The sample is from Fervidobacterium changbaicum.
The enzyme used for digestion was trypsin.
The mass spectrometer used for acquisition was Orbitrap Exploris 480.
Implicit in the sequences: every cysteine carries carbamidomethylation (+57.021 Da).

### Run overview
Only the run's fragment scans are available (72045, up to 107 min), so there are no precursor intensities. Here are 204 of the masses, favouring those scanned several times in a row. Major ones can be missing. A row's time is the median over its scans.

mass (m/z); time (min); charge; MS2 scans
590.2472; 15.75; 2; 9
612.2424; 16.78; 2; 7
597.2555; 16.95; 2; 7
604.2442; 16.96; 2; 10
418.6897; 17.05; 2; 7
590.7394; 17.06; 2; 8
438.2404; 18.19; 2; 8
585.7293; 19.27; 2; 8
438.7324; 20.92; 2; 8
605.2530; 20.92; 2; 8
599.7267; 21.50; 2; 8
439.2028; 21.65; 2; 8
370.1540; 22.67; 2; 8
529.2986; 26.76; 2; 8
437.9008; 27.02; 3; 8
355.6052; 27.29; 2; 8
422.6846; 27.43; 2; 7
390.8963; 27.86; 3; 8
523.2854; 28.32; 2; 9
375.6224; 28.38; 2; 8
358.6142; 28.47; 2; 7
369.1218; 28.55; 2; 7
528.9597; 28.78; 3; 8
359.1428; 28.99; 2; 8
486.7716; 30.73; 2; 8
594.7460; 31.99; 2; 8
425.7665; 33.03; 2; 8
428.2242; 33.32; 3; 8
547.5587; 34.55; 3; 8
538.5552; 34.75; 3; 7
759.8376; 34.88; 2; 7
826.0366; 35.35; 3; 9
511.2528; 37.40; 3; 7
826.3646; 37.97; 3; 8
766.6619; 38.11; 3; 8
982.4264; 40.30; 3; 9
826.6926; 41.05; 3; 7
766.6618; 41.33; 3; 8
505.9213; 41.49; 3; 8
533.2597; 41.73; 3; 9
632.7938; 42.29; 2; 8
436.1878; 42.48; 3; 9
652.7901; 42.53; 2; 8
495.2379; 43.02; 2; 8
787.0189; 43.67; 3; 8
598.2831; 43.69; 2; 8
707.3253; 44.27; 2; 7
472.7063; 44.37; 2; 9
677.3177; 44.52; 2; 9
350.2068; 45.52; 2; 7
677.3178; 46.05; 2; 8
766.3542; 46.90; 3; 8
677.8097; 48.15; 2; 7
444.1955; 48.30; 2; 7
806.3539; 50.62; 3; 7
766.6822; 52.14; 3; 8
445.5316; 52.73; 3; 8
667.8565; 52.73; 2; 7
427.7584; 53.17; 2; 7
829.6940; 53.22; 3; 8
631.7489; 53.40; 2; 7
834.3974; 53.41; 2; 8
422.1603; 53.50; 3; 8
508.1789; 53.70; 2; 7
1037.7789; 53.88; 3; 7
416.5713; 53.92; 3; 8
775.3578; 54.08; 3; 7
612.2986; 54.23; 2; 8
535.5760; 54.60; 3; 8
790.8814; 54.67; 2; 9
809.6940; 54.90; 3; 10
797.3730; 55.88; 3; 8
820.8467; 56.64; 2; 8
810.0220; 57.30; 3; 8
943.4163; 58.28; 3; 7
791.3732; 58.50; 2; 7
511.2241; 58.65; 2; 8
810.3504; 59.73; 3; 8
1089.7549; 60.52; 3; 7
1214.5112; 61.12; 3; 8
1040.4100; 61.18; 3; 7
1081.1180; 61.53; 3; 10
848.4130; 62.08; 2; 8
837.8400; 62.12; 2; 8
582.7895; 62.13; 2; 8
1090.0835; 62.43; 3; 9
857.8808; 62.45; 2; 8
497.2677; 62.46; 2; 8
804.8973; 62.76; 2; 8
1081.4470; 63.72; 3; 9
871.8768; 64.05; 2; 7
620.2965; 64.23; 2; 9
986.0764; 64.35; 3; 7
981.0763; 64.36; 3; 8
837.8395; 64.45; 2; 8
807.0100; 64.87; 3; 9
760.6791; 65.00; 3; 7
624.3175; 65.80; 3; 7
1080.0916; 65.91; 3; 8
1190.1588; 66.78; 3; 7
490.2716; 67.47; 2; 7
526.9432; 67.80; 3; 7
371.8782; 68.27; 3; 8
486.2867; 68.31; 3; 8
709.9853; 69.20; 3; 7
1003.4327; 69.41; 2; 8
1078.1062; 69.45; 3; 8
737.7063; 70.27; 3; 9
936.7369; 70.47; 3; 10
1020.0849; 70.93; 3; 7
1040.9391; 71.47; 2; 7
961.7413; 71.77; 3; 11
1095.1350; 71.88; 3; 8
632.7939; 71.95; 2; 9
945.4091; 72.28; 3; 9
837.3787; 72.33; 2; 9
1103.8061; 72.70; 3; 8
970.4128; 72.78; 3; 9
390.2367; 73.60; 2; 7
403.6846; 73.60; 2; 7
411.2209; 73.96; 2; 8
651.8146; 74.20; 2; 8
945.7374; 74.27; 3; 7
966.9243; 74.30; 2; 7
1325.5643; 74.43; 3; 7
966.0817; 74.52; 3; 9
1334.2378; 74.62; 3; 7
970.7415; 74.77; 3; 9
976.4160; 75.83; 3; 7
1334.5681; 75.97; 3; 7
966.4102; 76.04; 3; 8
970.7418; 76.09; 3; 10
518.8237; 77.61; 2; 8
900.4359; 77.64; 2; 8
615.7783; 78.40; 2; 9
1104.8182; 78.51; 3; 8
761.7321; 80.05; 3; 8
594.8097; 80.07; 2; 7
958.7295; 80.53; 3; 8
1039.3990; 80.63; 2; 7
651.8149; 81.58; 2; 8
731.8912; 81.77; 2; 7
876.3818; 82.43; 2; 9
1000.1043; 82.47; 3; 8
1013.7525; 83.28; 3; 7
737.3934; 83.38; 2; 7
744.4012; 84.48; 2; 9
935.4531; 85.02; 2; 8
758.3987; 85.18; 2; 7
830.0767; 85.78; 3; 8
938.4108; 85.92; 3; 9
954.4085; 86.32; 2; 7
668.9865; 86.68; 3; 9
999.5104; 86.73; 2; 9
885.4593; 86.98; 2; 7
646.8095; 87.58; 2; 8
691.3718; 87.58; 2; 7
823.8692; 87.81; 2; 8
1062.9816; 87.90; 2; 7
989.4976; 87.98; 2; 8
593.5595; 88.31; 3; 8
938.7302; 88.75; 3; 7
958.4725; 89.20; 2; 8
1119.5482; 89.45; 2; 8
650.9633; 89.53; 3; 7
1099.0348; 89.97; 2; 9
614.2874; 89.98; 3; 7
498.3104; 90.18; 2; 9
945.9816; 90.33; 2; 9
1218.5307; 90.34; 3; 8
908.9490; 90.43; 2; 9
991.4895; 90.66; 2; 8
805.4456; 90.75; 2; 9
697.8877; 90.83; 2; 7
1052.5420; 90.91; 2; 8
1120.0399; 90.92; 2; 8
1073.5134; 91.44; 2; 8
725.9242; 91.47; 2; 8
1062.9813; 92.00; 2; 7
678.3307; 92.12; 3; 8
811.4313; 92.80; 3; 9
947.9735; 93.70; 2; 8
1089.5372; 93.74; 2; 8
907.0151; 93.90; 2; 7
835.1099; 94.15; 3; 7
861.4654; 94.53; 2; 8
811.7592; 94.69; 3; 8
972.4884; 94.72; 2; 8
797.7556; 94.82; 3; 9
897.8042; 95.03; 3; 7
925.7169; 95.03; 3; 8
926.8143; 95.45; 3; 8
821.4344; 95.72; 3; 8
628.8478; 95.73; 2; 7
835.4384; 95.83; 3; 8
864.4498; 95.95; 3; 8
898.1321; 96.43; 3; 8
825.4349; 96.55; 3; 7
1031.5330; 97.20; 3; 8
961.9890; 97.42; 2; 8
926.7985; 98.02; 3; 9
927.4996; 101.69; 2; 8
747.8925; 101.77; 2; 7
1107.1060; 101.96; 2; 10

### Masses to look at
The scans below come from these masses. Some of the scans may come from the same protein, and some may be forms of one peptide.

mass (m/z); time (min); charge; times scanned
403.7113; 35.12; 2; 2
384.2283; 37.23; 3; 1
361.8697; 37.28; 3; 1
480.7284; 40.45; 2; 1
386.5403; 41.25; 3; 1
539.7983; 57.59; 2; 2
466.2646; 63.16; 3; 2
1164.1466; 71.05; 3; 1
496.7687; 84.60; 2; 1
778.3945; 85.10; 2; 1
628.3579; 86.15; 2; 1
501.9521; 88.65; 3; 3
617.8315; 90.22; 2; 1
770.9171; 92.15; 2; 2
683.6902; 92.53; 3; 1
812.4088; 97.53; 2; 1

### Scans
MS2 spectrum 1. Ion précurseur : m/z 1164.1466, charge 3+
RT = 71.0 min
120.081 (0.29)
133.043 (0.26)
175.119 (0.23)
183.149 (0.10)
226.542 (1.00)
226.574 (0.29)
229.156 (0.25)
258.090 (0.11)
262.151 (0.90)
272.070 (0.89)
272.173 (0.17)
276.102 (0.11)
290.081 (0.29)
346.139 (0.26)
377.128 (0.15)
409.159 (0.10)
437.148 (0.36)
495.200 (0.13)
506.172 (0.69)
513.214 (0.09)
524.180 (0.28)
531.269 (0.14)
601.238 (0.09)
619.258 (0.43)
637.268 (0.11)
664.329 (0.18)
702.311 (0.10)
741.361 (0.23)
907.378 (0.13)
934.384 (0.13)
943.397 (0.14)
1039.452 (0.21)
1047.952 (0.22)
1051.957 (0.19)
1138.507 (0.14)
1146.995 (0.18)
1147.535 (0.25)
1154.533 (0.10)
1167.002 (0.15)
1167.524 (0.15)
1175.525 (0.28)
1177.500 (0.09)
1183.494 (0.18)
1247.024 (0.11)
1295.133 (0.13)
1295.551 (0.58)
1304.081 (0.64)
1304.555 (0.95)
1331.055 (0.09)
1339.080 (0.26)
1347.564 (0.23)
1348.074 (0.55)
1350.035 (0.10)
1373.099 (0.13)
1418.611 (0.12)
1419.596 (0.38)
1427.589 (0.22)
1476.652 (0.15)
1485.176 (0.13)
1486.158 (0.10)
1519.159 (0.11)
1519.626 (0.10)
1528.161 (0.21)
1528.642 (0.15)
Fragment matches: no ion series assigned
Proposed peptide: unidentified

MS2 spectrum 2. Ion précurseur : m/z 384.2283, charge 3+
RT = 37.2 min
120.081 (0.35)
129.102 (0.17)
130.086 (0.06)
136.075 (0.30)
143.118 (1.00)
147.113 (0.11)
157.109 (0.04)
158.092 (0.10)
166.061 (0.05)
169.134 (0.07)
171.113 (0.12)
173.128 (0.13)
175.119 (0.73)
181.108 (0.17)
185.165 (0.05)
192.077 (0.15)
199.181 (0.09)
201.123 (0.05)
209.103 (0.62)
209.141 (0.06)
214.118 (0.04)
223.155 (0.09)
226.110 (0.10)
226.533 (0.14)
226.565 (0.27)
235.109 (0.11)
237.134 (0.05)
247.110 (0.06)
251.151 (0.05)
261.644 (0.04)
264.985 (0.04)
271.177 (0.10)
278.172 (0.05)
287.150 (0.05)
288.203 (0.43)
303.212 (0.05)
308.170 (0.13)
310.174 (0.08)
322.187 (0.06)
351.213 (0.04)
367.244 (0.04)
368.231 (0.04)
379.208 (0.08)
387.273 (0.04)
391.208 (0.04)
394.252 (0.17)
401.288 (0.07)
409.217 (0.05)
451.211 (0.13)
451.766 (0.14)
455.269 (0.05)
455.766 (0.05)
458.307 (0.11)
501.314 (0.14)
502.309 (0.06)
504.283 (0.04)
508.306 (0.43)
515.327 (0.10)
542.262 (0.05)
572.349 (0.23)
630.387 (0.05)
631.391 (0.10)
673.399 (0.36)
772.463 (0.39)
Fragment matches: y1 +R 175.12, y2 +L 288.20, y3 +I 401.29, y4 +G 458.31, y5 +G 515.33, y6 +G 572.35, y7 +T 673.40, y8 +V 772.46, y9^2 +H 455.27, b2 +GI 171.11, b4 +AH 379.21, y1-H2O 157.11, y1-NH3 158.09, y2-NH3 271.18, a2 143.12, a4 351.21, internal VT-CO 173.13, internal AH-CO 181.11, internal VT 201.12, internal AH 209.10, internal HV-CO 209.14, internal HV 237.13, internal AHV 308.17, internal IAH 322.19, internal AHVT 409.22, y9^2 13C 455.77
Proposed peptide: GIAHVTGGGILR, probability 99%
Protein: Phosphoribosylformylglycinamidine cyclo-ligase (CBS1_07400, A0ABX5QSU0)

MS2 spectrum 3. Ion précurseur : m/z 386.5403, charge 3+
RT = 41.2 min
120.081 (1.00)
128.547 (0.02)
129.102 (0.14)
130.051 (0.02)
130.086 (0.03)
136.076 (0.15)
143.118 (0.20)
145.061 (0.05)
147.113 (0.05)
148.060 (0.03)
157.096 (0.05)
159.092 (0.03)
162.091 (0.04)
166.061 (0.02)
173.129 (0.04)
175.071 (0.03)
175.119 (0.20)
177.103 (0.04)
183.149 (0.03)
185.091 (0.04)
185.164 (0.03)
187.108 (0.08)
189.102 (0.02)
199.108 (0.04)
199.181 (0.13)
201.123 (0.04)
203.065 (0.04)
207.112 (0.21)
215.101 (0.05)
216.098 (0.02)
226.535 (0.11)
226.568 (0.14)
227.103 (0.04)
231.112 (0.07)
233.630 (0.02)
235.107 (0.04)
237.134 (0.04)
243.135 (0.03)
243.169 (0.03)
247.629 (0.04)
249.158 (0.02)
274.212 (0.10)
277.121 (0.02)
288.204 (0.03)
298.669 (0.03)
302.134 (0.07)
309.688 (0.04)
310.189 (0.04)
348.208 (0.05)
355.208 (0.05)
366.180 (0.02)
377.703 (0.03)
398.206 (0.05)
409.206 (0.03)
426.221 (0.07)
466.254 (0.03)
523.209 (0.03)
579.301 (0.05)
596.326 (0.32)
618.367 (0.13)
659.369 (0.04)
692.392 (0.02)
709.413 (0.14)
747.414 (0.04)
Fragment matches: y1 +R 175.12, y3 +NH 426.22, y5 +GI 596.33, y5^2 298.67, y6 +I 709.41, y6^2 355.21, b2 +FS 235.11, y5-NH3 579.30, y6-NH3 692.39, a2 207.11, internal SD-CO 175.07, internal DV-CO 187.11, internal SD 203.07, internal DV 215.10, internal SDV 302.13, imm F 120.08
Proposed peptide: FSDVIGINHR, probability 95%
Protein: Ketoacyl-ACP synthase III (CBS1_09885, A0ABX5QTX3)

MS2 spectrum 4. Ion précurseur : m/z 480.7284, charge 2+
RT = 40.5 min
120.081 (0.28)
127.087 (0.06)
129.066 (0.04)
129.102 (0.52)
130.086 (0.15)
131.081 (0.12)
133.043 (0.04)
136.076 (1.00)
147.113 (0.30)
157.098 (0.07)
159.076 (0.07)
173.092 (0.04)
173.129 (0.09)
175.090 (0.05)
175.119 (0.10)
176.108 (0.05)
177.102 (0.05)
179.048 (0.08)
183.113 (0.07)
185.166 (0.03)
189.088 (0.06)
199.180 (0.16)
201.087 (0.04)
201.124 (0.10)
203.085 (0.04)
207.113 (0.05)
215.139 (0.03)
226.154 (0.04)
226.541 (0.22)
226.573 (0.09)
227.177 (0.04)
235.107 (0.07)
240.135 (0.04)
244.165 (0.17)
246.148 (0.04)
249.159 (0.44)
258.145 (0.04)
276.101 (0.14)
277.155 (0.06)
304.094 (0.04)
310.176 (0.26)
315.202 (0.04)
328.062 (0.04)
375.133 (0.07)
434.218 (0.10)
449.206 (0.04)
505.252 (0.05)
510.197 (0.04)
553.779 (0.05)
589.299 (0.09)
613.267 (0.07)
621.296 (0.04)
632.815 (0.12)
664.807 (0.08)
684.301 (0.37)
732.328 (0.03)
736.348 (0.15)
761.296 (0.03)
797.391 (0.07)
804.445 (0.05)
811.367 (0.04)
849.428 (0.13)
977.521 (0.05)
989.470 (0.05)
Fragment matches: y1 +K 147.11, y2 +Y 310.18, y5 +MGD 613.27, y6 +A 684.30, y7 +I 797.39, b2 +YI 277.16, y1-H2O 129.10, y1-NH3 130.09, a2 249.16, internal MGD 304.09, internal AMGD 375.13, imm Y 136.08
Proposed peptide: YIAMGDYK, probability 98%
Protein: Ketoacyl-ACP synthase III (CBS1_09885, A0ABX5QTX3)

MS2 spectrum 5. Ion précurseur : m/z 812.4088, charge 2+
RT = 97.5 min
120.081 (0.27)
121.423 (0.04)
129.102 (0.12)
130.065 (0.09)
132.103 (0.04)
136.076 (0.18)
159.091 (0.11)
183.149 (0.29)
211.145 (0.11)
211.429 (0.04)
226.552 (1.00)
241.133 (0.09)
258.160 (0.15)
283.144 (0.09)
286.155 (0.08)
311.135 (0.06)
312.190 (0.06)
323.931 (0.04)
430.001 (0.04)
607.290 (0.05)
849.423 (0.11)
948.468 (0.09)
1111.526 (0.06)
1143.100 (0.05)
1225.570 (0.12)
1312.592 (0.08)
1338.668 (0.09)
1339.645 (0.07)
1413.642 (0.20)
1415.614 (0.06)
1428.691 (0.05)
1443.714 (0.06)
Fragment matches: y8 948.47, y9 +Y 1111.53, y10 +N 1225.57, y11 +L 1338.67, b2 +WV 286.16, y1-H2O 129.10, a2 258.16, imm Y 136.08, imm W 159.09
Proposed peptide: WVLNYVEIEEAMK, probability 90%
Protein: Phosphoribosylformylglycinamidine cyclo-ligase (CBS1_07400, A0ABX5QSU0)

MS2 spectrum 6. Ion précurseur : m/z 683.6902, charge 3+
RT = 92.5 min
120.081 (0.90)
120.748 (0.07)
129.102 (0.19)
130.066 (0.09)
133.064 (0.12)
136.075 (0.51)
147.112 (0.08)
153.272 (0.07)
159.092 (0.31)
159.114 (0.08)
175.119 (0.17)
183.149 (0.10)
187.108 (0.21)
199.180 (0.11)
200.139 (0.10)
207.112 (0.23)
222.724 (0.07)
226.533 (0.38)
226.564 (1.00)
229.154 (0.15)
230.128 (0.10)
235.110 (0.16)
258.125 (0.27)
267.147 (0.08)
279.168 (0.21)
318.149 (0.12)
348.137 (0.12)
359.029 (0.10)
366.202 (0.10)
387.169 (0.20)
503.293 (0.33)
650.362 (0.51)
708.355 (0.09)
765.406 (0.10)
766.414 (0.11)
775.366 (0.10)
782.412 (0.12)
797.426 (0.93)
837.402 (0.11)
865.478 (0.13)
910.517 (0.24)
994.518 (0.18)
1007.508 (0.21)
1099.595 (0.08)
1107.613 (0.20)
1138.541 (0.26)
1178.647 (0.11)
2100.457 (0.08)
Fragment matches: y1 +R 175.12, y4 +TQV 503.29, y5 +F 650.36, y6 +F 797.43, y7 +I 910.52, b6 708.36, b7 +E 837.40, b9 +IG 1007.51, b10 +M 1138.54, imm F 120.08, imm Y 136.08
Proposed peptide: YSITKDEIGMIFFTQVR as its M+1 isotope, probability 99%
Protein: Ketoacyl-ACP synthase III (CBS1_09885, A0ABX5QTX3)

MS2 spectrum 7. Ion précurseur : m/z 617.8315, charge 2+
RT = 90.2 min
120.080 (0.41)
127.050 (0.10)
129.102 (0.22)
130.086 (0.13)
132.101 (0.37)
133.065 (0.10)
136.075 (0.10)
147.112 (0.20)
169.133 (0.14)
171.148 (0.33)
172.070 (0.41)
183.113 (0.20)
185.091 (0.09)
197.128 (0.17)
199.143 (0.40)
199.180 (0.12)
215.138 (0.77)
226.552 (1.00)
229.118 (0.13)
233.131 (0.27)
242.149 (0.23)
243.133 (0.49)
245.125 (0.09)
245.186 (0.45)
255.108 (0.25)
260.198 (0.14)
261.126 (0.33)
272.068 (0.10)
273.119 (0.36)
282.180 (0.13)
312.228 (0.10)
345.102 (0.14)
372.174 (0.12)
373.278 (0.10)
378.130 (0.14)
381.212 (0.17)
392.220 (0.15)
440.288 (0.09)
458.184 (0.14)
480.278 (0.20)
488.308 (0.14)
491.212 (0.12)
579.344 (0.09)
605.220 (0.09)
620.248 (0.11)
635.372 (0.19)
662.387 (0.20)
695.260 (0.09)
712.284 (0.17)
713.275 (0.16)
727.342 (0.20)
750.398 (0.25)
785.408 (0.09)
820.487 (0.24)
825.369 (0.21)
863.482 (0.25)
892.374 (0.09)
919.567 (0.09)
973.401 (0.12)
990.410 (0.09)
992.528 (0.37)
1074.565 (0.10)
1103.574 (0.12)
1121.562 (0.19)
Fragment matches: y1 +K 147.11, y2 +L 260.20, y3 +L 373.28, y4 +D 488.31, y5 +F 635.37, y6 +D 750.40, y7 +L 863.48, y8 +E 992.53, y9 +E 1121.56, b2 +IE 243.13, b3 +E 372.17, y1-H2O 129.10, y1-NH3 130.09, a2 215.14, internal DFD 378.13, internal LDFD 491.21, imm F 120.08
Proposed peptide: IEELDFDLLK, probability 99%
Protein: Phosphoribosylformylglycinamidine cyclo-ligase (CBS1_07400, A0ABX5QSU0)

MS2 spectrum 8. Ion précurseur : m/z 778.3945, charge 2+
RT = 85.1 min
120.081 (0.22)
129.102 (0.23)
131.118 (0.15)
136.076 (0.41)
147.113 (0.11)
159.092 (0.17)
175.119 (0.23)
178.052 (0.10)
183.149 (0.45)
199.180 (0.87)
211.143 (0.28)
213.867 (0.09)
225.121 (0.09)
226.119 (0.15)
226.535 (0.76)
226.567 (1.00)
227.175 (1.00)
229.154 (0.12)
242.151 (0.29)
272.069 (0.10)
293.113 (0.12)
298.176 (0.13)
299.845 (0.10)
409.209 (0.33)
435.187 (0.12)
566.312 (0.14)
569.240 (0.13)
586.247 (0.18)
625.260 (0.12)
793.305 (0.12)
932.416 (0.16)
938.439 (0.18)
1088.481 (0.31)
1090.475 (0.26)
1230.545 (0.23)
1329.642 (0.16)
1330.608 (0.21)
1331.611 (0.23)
Fragment matches: no ion series assigned
Proposed peptide: no peptide assigned

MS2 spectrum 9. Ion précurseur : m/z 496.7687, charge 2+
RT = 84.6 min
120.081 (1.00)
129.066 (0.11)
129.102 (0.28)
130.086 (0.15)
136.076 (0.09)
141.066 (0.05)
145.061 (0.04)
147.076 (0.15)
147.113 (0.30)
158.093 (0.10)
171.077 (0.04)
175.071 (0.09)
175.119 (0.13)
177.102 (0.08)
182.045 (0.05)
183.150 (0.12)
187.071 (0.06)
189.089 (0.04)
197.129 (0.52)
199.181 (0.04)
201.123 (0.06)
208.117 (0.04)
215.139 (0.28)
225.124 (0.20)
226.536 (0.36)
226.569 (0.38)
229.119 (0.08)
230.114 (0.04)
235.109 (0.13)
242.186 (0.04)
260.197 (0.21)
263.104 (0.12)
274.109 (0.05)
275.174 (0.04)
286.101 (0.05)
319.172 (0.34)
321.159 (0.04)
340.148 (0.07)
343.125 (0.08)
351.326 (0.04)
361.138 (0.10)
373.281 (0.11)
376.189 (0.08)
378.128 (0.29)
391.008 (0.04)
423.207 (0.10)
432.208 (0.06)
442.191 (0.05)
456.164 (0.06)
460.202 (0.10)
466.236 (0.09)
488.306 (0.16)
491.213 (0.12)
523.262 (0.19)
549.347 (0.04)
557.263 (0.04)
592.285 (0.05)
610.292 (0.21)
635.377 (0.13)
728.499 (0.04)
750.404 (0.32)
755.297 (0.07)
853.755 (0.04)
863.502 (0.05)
Compared with scan 7, the neutral mass is about 242.13 Da lighter. The peaks in common include that scan's y1, y2, y3, y4, y5 and y6.
Fragment matches: y1 +K 147.11, y2 +L 260.20, y3 +L 373.28, y4 +D 488.31, y5 +F 635.38, y6 +D 750.40, y1-H2O 129.10, y1-NH3 130.09, y2-H2O 242.19, b2-H2O 225.12, b3-H2O 340.15, a2 215.14, internal LDF 376.19, internal DFD 378.13, internal LDFD 491.21, imm F 120.08
Proposed peptide: ELDFDLLK, probability 99%
Protein: Phosphoribosylformylglycinamidine cyclo-ligase (CBS1_07400, A0ABX5QSU0)

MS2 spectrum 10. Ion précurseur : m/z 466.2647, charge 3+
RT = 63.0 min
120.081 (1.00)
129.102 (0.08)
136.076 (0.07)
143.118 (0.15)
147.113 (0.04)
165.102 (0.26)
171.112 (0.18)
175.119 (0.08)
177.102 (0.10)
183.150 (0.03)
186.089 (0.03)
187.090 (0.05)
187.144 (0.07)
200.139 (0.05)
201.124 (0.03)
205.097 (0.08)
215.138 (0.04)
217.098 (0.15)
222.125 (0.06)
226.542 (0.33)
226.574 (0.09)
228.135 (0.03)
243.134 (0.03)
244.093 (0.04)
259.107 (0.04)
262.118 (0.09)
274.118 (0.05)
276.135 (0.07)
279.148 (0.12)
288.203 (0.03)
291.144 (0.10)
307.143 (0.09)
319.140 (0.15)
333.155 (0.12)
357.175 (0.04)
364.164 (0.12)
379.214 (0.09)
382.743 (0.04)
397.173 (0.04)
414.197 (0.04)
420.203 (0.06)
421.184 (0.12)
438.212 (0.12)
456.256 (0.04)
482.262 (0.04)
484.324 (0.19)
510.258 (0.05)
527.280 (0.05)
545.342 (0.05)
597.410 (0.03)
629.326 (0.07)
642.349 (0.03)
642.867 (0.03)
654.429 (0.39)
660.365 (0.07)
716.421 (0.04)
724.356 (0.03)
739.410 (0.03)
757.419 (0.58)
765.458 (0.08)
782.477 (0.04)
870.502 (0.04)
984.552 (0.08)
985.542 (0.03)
Fragment matches: y1 +K 147.11, y4 +ELR 545.34, y5 +D 660.37, y6 +P 757.42, y6^2 379.21, y7 +L 870.50, y8 +N 984.55, y11^2 +GLE 642.35, b2 +IG 171.11, b5 +LEN 527.28, y1-H2O 129.10, y3-NH3^2 200.14, y6-H2O 739.41, b5-NH3 510.26, a2 143.12, internal LEN 357.18, internal GLEN 414.20
Proposed peptide: IGLENLPDELRK, probability 99%
Protein: Probable cell division protein WhiA (whiA, A0ABX5QRP3)
Likely also present: FQGLPIVR (2+), giving y1 175.12, b2 276.14, b3 333.16, y4 484.32, y5 597.41, y6 654.43

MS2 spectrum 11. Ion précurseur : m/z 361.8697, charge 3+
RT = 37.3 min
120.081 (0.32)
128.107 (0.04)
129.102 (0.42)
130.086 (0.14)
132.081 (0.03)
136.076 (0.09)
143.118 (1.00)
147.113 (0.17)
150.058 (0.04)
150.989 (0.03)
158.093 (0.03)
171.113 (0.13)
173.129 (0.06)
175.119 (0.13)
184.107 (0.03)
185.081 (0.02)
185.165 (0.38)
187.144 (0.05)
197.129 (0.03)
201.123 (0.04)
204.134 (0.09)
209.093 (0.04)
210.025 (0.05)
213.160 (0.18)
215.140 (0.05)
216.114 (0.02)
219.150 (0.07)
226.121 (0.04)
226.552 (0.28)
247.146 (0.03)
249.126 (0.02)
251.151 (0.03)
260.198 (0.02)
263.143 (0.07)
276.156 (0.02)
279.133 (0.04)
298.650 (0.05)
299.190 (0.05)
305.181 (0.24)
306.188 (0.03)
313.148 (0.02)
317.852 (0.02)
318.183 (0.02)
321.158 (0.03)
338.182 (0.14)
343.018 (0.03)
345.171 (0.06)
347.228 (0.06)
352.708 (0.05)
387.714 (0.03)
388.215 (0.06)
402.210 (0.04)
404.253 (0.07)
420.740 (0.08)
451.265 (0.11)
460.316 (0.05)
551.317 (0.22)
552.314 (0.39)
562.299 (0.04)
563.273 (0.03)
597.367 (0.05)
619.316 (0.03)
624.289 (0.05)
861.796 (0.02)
Fragment matches: y1 +K 147.11, y2 +I 260.20, y3 +S 347.23, y4 +I 460.32, y5 +H 597.37, y5^2 299.19, y7^2 +GW 420.74, b5 624.29, y1-H2O 129.10, y1-NH3 130.09, b2-H2O 226.12
Proposed peptide: DKGWHISIK, probability 90%
Protein: Phosphoribosylformylglycinamidine cyclo-ligase (CBS1_07400, A0ABX5QSU0)

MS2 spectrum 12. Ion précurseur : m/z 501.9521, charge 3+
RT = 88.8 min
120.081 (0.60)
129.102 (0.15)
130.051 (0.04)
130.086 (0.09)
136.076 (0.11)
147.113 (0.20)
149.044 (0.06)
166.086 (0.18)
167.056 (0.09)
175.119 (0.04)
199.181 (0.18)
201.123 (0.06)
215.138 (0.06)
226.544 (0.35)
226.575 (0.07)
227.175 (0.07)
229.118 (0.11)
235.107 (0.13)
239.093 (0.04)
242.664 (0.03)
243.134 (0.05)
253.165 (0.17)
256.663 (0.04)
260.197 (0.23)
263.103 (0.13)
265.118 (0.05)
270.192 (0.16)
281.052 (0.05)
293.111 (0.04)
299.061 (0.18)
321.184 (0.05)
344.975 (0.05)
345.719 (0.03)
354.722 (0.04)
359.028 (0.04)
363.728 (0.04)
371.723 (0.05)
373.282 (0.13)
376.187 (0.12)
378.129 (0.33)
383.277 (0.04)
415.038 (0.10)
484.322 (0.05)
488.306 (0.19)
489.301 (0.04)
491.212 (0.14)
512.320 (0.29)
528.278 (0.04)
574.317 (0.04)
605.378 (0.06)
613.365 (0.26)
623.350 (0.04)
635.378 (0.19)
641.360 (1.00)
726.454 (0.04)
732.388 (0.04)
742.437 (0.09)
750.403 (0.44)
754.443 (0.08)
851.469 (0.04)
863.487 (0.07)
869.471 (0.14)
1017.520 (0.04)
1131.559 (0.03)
Against scan 7, this peptide measures about 269.19 Da heavier. Recurring here: that scan's y1, y2, y3, y4, y5, y6 and y7. Moved by the same mass: scan 7's b2 to 512.32 (b4 here), b3 to 641.36 (b5 here).
Fragment matches: y1 +K 147.11, y2 +L 260.20, y3 +L 373.28, y4 +D 488.31, y5 +F 635.38, y6 +D 750.40, y7 +L 863.49, b2 +IR 270.19, b3 +I 383.28, b4 +E 512.32, b4^2 256.66, b5 +E 641.36, b5^2 321.18, b6 +L 754.44, b7 +D 869.47, b9 +FD 1131.56, y1-H2O 129.10, y1-NH3 130.09, y6-H2O 732.39, b2-NH3 253.17, b5-H2O 623.35, b7-H2O 851.47, a4 484.32, a5 613.37, a6 726.45, internal LL-CO 199.18, internal LD-CO 201.12, internal IE-CO 215.14, internal LL 227.18, internal LD 229.12, internal DF-CO 235.11, internal IE 243.13, internal DF 263.10, internal LDF 376.19, internal DFD 378.13, internal LDFD 491.21, internal RIEE 528.28, imm F 120.08
Proposed peptide: IRIEELDFDLLK, probability 99%
Protein: Phosphoribosylformylglycinamidine cyclo-ligase (CBS1_07400, A0ABX5QSU0)

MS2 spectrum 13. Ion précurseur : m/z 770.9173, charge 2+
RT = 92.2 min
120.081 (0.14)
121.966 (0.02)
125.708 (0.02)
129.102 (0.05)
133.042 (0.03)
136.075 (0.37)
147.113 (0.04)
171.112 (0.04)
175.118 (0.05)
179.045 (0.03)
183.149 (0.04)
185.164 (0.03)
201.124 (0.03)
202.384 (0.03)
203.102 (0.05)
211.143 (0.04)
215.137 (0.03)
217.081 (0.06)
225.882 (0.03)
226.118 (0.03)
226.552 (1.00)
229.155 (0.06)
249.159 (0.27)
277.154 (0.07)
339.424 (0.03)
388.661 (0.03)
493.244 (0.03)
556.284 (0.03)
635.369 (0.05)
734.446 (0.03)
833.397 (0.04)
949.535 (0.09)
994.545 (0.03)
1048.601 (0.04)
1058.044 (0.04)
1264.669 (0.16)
Fragment matches: y1 +K 147.11, y5 635.37, y6 +V 734.45, y8 +TN 949.54, y9 +V 1048.60, y11 +SE 1264.67, b2 +IY 277.15, y1-H2O 129.10, y2-NH3 229.16, a2 249.16, internal VT 201.12, internal SE 217.08, imm F 120.08, imm Y 136.08
Proposed peptide: IYSEVTNVFELVK, probability 99%
Protein: Phosphoribosylformylglycinamidine cyclo-ligase (CBS1_07400, A0ABX5QSU0)

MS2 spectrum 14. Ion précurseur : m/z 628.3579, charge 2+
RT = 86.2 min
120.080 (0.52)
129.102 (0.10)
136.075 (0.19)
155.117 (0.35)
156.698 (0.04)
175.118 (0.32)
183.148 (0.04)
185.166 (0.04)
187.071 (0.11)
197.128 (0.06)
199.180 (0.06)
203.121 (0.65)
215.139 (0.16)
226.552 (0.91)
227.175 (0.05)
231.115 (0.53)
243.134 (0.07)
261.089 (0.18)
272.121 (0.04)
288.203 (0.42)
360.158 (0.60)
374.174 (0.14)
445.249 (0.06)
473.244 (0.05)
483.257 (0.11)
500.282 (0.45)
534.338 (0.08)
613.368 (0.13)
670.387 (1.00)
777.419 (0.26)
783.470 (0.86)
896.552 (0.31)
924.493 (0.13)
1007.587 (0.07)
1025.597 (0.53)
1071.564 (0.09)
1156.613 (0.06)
Fragment matches: y1 +R 175.12, y4 +PVE 500.28, y5 +L 613.37, y6 +G 670.39, y7 +L 783.47, y8 +I 896.55, y9 +E 1025.60, b2 +VM 231.12, b3 +E 360.16, b4 +I 473.24, y4-NH3 483.26, y9-H2O 1007.59, a2 203.12, a4 445.25, internal PV 197.13, internal IL-CO 199.18, internal EI-CO 215.14, internal IL 227.18, internal EI 243.13, internal ME 261.09, internal MEI 374.17
Proposed peptide: VMEILGLPVER, probability 99%
Protein: Ketoacyl-ACP synthase III (CBS1_09885, A0ABX5QTX3)
Likely also present: GEFFNEFVIR (2+), giving b2 187.07, y2 288.20, y4 534.34, y6 777.42, y7 924.49, y8 1071.56

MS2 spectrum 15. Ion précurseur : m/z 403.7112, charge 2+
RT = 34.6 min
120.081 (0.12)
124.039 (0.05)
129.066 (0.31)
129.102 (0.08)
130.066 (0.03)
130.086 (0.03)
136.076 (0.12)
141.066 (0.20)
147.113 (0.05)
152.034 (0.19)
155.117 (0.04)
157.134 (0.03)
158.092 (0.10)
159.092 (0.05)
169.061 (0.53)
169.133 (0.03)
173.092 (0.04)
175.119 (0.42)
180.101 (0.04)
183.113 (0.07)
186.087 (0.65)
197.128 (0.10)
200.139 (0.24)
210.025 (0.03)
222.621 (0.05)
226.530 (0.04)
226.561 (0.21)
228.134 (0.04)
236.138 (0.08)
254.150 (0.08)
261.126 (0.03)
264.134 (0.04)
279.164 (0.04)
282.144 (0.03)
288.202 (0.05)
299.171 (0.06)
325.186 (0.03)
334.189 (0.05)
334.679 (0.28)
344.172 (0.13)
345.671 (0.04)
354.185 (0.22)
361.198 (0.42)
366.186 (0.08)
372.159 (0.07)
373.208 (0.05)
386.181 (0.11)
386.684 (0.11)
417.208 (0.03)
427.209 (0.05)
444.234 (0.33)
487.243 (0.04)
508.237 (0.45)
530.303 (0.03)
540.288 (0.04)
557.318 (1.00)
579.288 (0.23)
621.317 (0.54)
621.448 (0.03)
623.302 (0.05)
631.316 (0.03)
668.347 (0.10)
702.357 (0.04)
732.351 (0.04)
Fragment matches: no ion series assigned
Proposed peptide: none found

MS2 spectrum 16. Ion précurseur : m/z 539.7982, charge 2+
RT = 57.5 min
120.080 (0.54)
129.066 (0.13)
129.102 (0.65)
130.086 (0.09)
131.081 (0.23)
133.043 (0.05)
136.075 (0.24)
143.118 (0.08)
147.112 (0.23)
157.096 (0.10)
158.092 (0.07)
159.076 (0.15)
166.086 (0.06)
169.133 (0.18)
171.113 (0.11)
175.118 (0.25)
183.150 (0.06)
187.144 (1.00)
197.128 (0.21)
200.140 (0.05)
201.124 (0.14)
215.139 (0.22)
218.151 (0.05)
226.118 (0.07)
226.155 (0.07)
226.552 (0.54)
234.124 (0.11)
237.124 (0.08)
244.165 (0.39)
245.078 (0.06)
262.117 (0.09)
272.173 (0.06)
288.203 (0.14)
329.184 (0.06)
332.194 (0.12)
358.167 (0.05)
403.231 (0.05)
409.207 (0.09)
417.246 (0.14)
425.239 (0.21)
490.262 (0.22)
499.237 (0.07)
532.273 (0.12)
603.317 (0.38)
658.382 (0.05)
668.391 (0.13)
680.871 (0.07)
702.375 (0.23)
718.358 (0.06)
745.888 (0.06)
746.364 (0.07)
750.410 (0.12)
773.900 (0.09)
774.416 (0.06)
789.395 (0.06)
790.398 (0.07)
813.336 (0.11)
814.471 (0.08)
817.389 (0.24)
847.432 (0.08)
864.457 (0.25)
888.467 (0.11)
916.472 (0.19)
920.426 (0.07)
Fragment matches: y1 +K 147.11, y2 +A 218.15, y3 +N 332.19, y4 +A 403.23, y5 +S 490.26, y7 +FL 750.41, y8 +N 864.46, b2 +TL 215.14, b3 +N 329.18, y1-H2O 129.10, y1-NH3 130.09, y2-H2O 200.14, y2-NH3 201.12, y5-NH3^2 237.12, y8-NH3 847.43, b2-H2O 197.13, a2 187.14, imm F 120.08
Proposed peptide: TLNFLSANAK, probability 99%
Protein: Probable cell division protein WhiA (whiA, A0ABX5QRP3)

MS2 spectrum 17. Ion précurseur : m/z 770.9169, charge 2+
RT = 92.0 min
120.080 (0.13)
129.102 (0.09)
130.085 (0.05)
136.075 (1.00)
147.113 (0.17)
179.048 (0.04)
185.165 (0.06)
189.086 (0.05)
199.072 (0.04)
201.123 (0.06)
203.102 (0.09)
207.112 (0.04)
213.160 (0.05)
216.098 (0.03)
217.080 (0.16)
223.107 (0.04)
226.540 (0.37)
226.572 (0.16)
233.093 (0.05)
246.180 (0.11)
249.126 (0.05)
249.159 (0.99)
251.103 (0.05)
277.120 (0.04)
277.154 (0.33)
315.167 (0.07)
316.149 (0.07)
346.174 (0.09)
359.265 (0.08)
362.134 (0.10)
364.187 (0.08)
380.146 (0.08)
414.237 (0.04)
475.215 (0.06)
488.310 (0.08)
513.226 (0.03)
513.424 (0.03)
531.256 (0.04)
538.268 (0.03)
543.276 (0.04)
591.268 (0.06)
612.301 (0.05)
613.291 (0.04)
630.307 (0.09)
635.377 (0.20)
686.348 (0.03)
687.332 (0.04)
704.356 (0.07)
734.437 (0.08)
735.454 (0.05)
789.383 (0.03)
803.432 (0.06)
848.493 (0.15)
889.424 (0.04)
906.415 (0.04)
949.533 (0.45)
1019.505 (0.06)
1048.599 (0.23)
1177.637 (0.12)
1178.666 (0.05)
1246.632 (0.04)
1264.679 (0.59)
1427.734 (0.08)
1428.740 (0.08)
Same precursor as scan 13 and at about the same time. The peaks in common include scan 13's b2, y1, y5, y6, y8, y9 and y11.
Fragment matches: y1 +K 147.11, y2 +V 246.18, y3 +L 359.27, y4 +E 488.31, y5 +F 635.38, y6 +V 734.44, y7 +N 848.49, y8 +T 949.53, y9 +V 1048.60, y10 +E 1177.64, y11 +S 1264.68, y12 +Y 1427.73, b2 +IY 277.15, b3 +S 364.19, y1-H2O 129.10, y1-NH3 130.09, b3-H2O 346.17, b4-H2O 475.22, b7-H2O 789.38, b8-NH3 889.42, a2 249.16, internal LV-CO 185.17, internal SE-CO 189.09, internal SE-H2O 199.07, internal VT 201.12, internal LV 213.16, internal TN 216.10, internal SE 217.08, internal YS-CO 223.11, internal YS-H2O 233.09, internal YS 251.10, internal FE 277.12, internal VTN 315.17, internal SEV 316.15, internal YSE-H2O 362.13, internal YSE 380.15, internal VTNV 414.24, imm F 120.08, imm Y 136.08, y12 13C 1428.74
Proposed peptide: IYSEVTNVFELVK, probability 99%
Protein: Phosphoribosylformylglycinamidine cyclo-ligase (CBS1_07400, A0ABX5QSU0)

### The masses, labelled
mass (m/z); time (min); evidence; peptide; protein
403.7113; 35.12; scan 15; unlabelled; -
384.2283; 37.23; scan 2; GIAHVTGGGILR; Phosphoribosylformylglycinamidine cyclo-ligase (A0ABX5QSU0)
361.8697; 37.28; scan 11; DKGWHISIK; Phosphoribosylformylglycinamidine cyclo-ligase (A0ABX5QSU0)
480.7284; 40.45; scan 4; YIAMGDYK; Ketoacyl-ACP synthase III (A0ABX5QTX3)
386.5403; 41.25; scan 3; FSDVIGINHR; Ketoacyl-ACP synthase III (A0ABX5QTX3)
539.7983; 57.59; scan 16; TLNFLSANAK; whiA
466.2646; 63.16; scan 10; IGLENLPDELRK; whiA
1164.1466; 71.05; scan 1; unlabelled; -
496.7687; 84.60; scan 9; ELDFDLLK; Phosphoribosylformylglycinamidine cyclo-ligase (A0ABX5QSU0)
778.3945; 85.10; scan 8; unlabelled; -
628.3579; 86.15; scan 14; VMEILGLPVER; Ketoacyl-ACP synthase III (A0ABX5QTX3)
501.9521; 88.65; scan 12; IRIEELDFDLLK; Phosphoribosylformylglycinamidine cyclo-ligase (A0ABX5QSU0)
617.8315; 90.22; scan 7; IEELDFDLLK; Phosphoribosylformylglycinamidine cyclo-ligase (A0ABX5QSU0)
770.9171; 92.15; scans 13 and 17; IYSEVTNVFELVK; Phosphoribosylformylglycinamidine cyclo-ligase (A0ABX5QSU0)
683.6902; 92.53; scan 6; YSITKDEIGMIFFTQVR as its M+1 isotope; Ketoacyl-ACP synthase III (A0ABX5QTX3)
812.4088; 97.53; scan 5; WVLNYVEIEEAMK; Phosphoribosylformylglycinamidine cyclo-ligase (A0ABX5QSU0)

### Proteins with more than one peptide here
- Scans 2, 5, 7, 9, 11, 12, 13 and 17: 7 peptides of Phosphoribosylformylglycinamidine cyclo-ligase (CBS1_07400, A0ABX5QSU0). These scans cover residues 200-211, 215-239, 247-255 and 262-274 of its 315 residues.
- Scans 3, 4, 6 and 14: 4 peptides of Ketoacyl-ACP synthase III (CBS1_09885, A0ABX5QTX3). These scans cover residues 35-44, 129-136, 239-255 and 262-272 of its 327 residues.
- Scans 10 and 16: 2 peptides of Probable cell division protein WhiA (whiA, A0ABX5QRP3). These scans cover residues 215-224 and 244-255 of its 305 residues.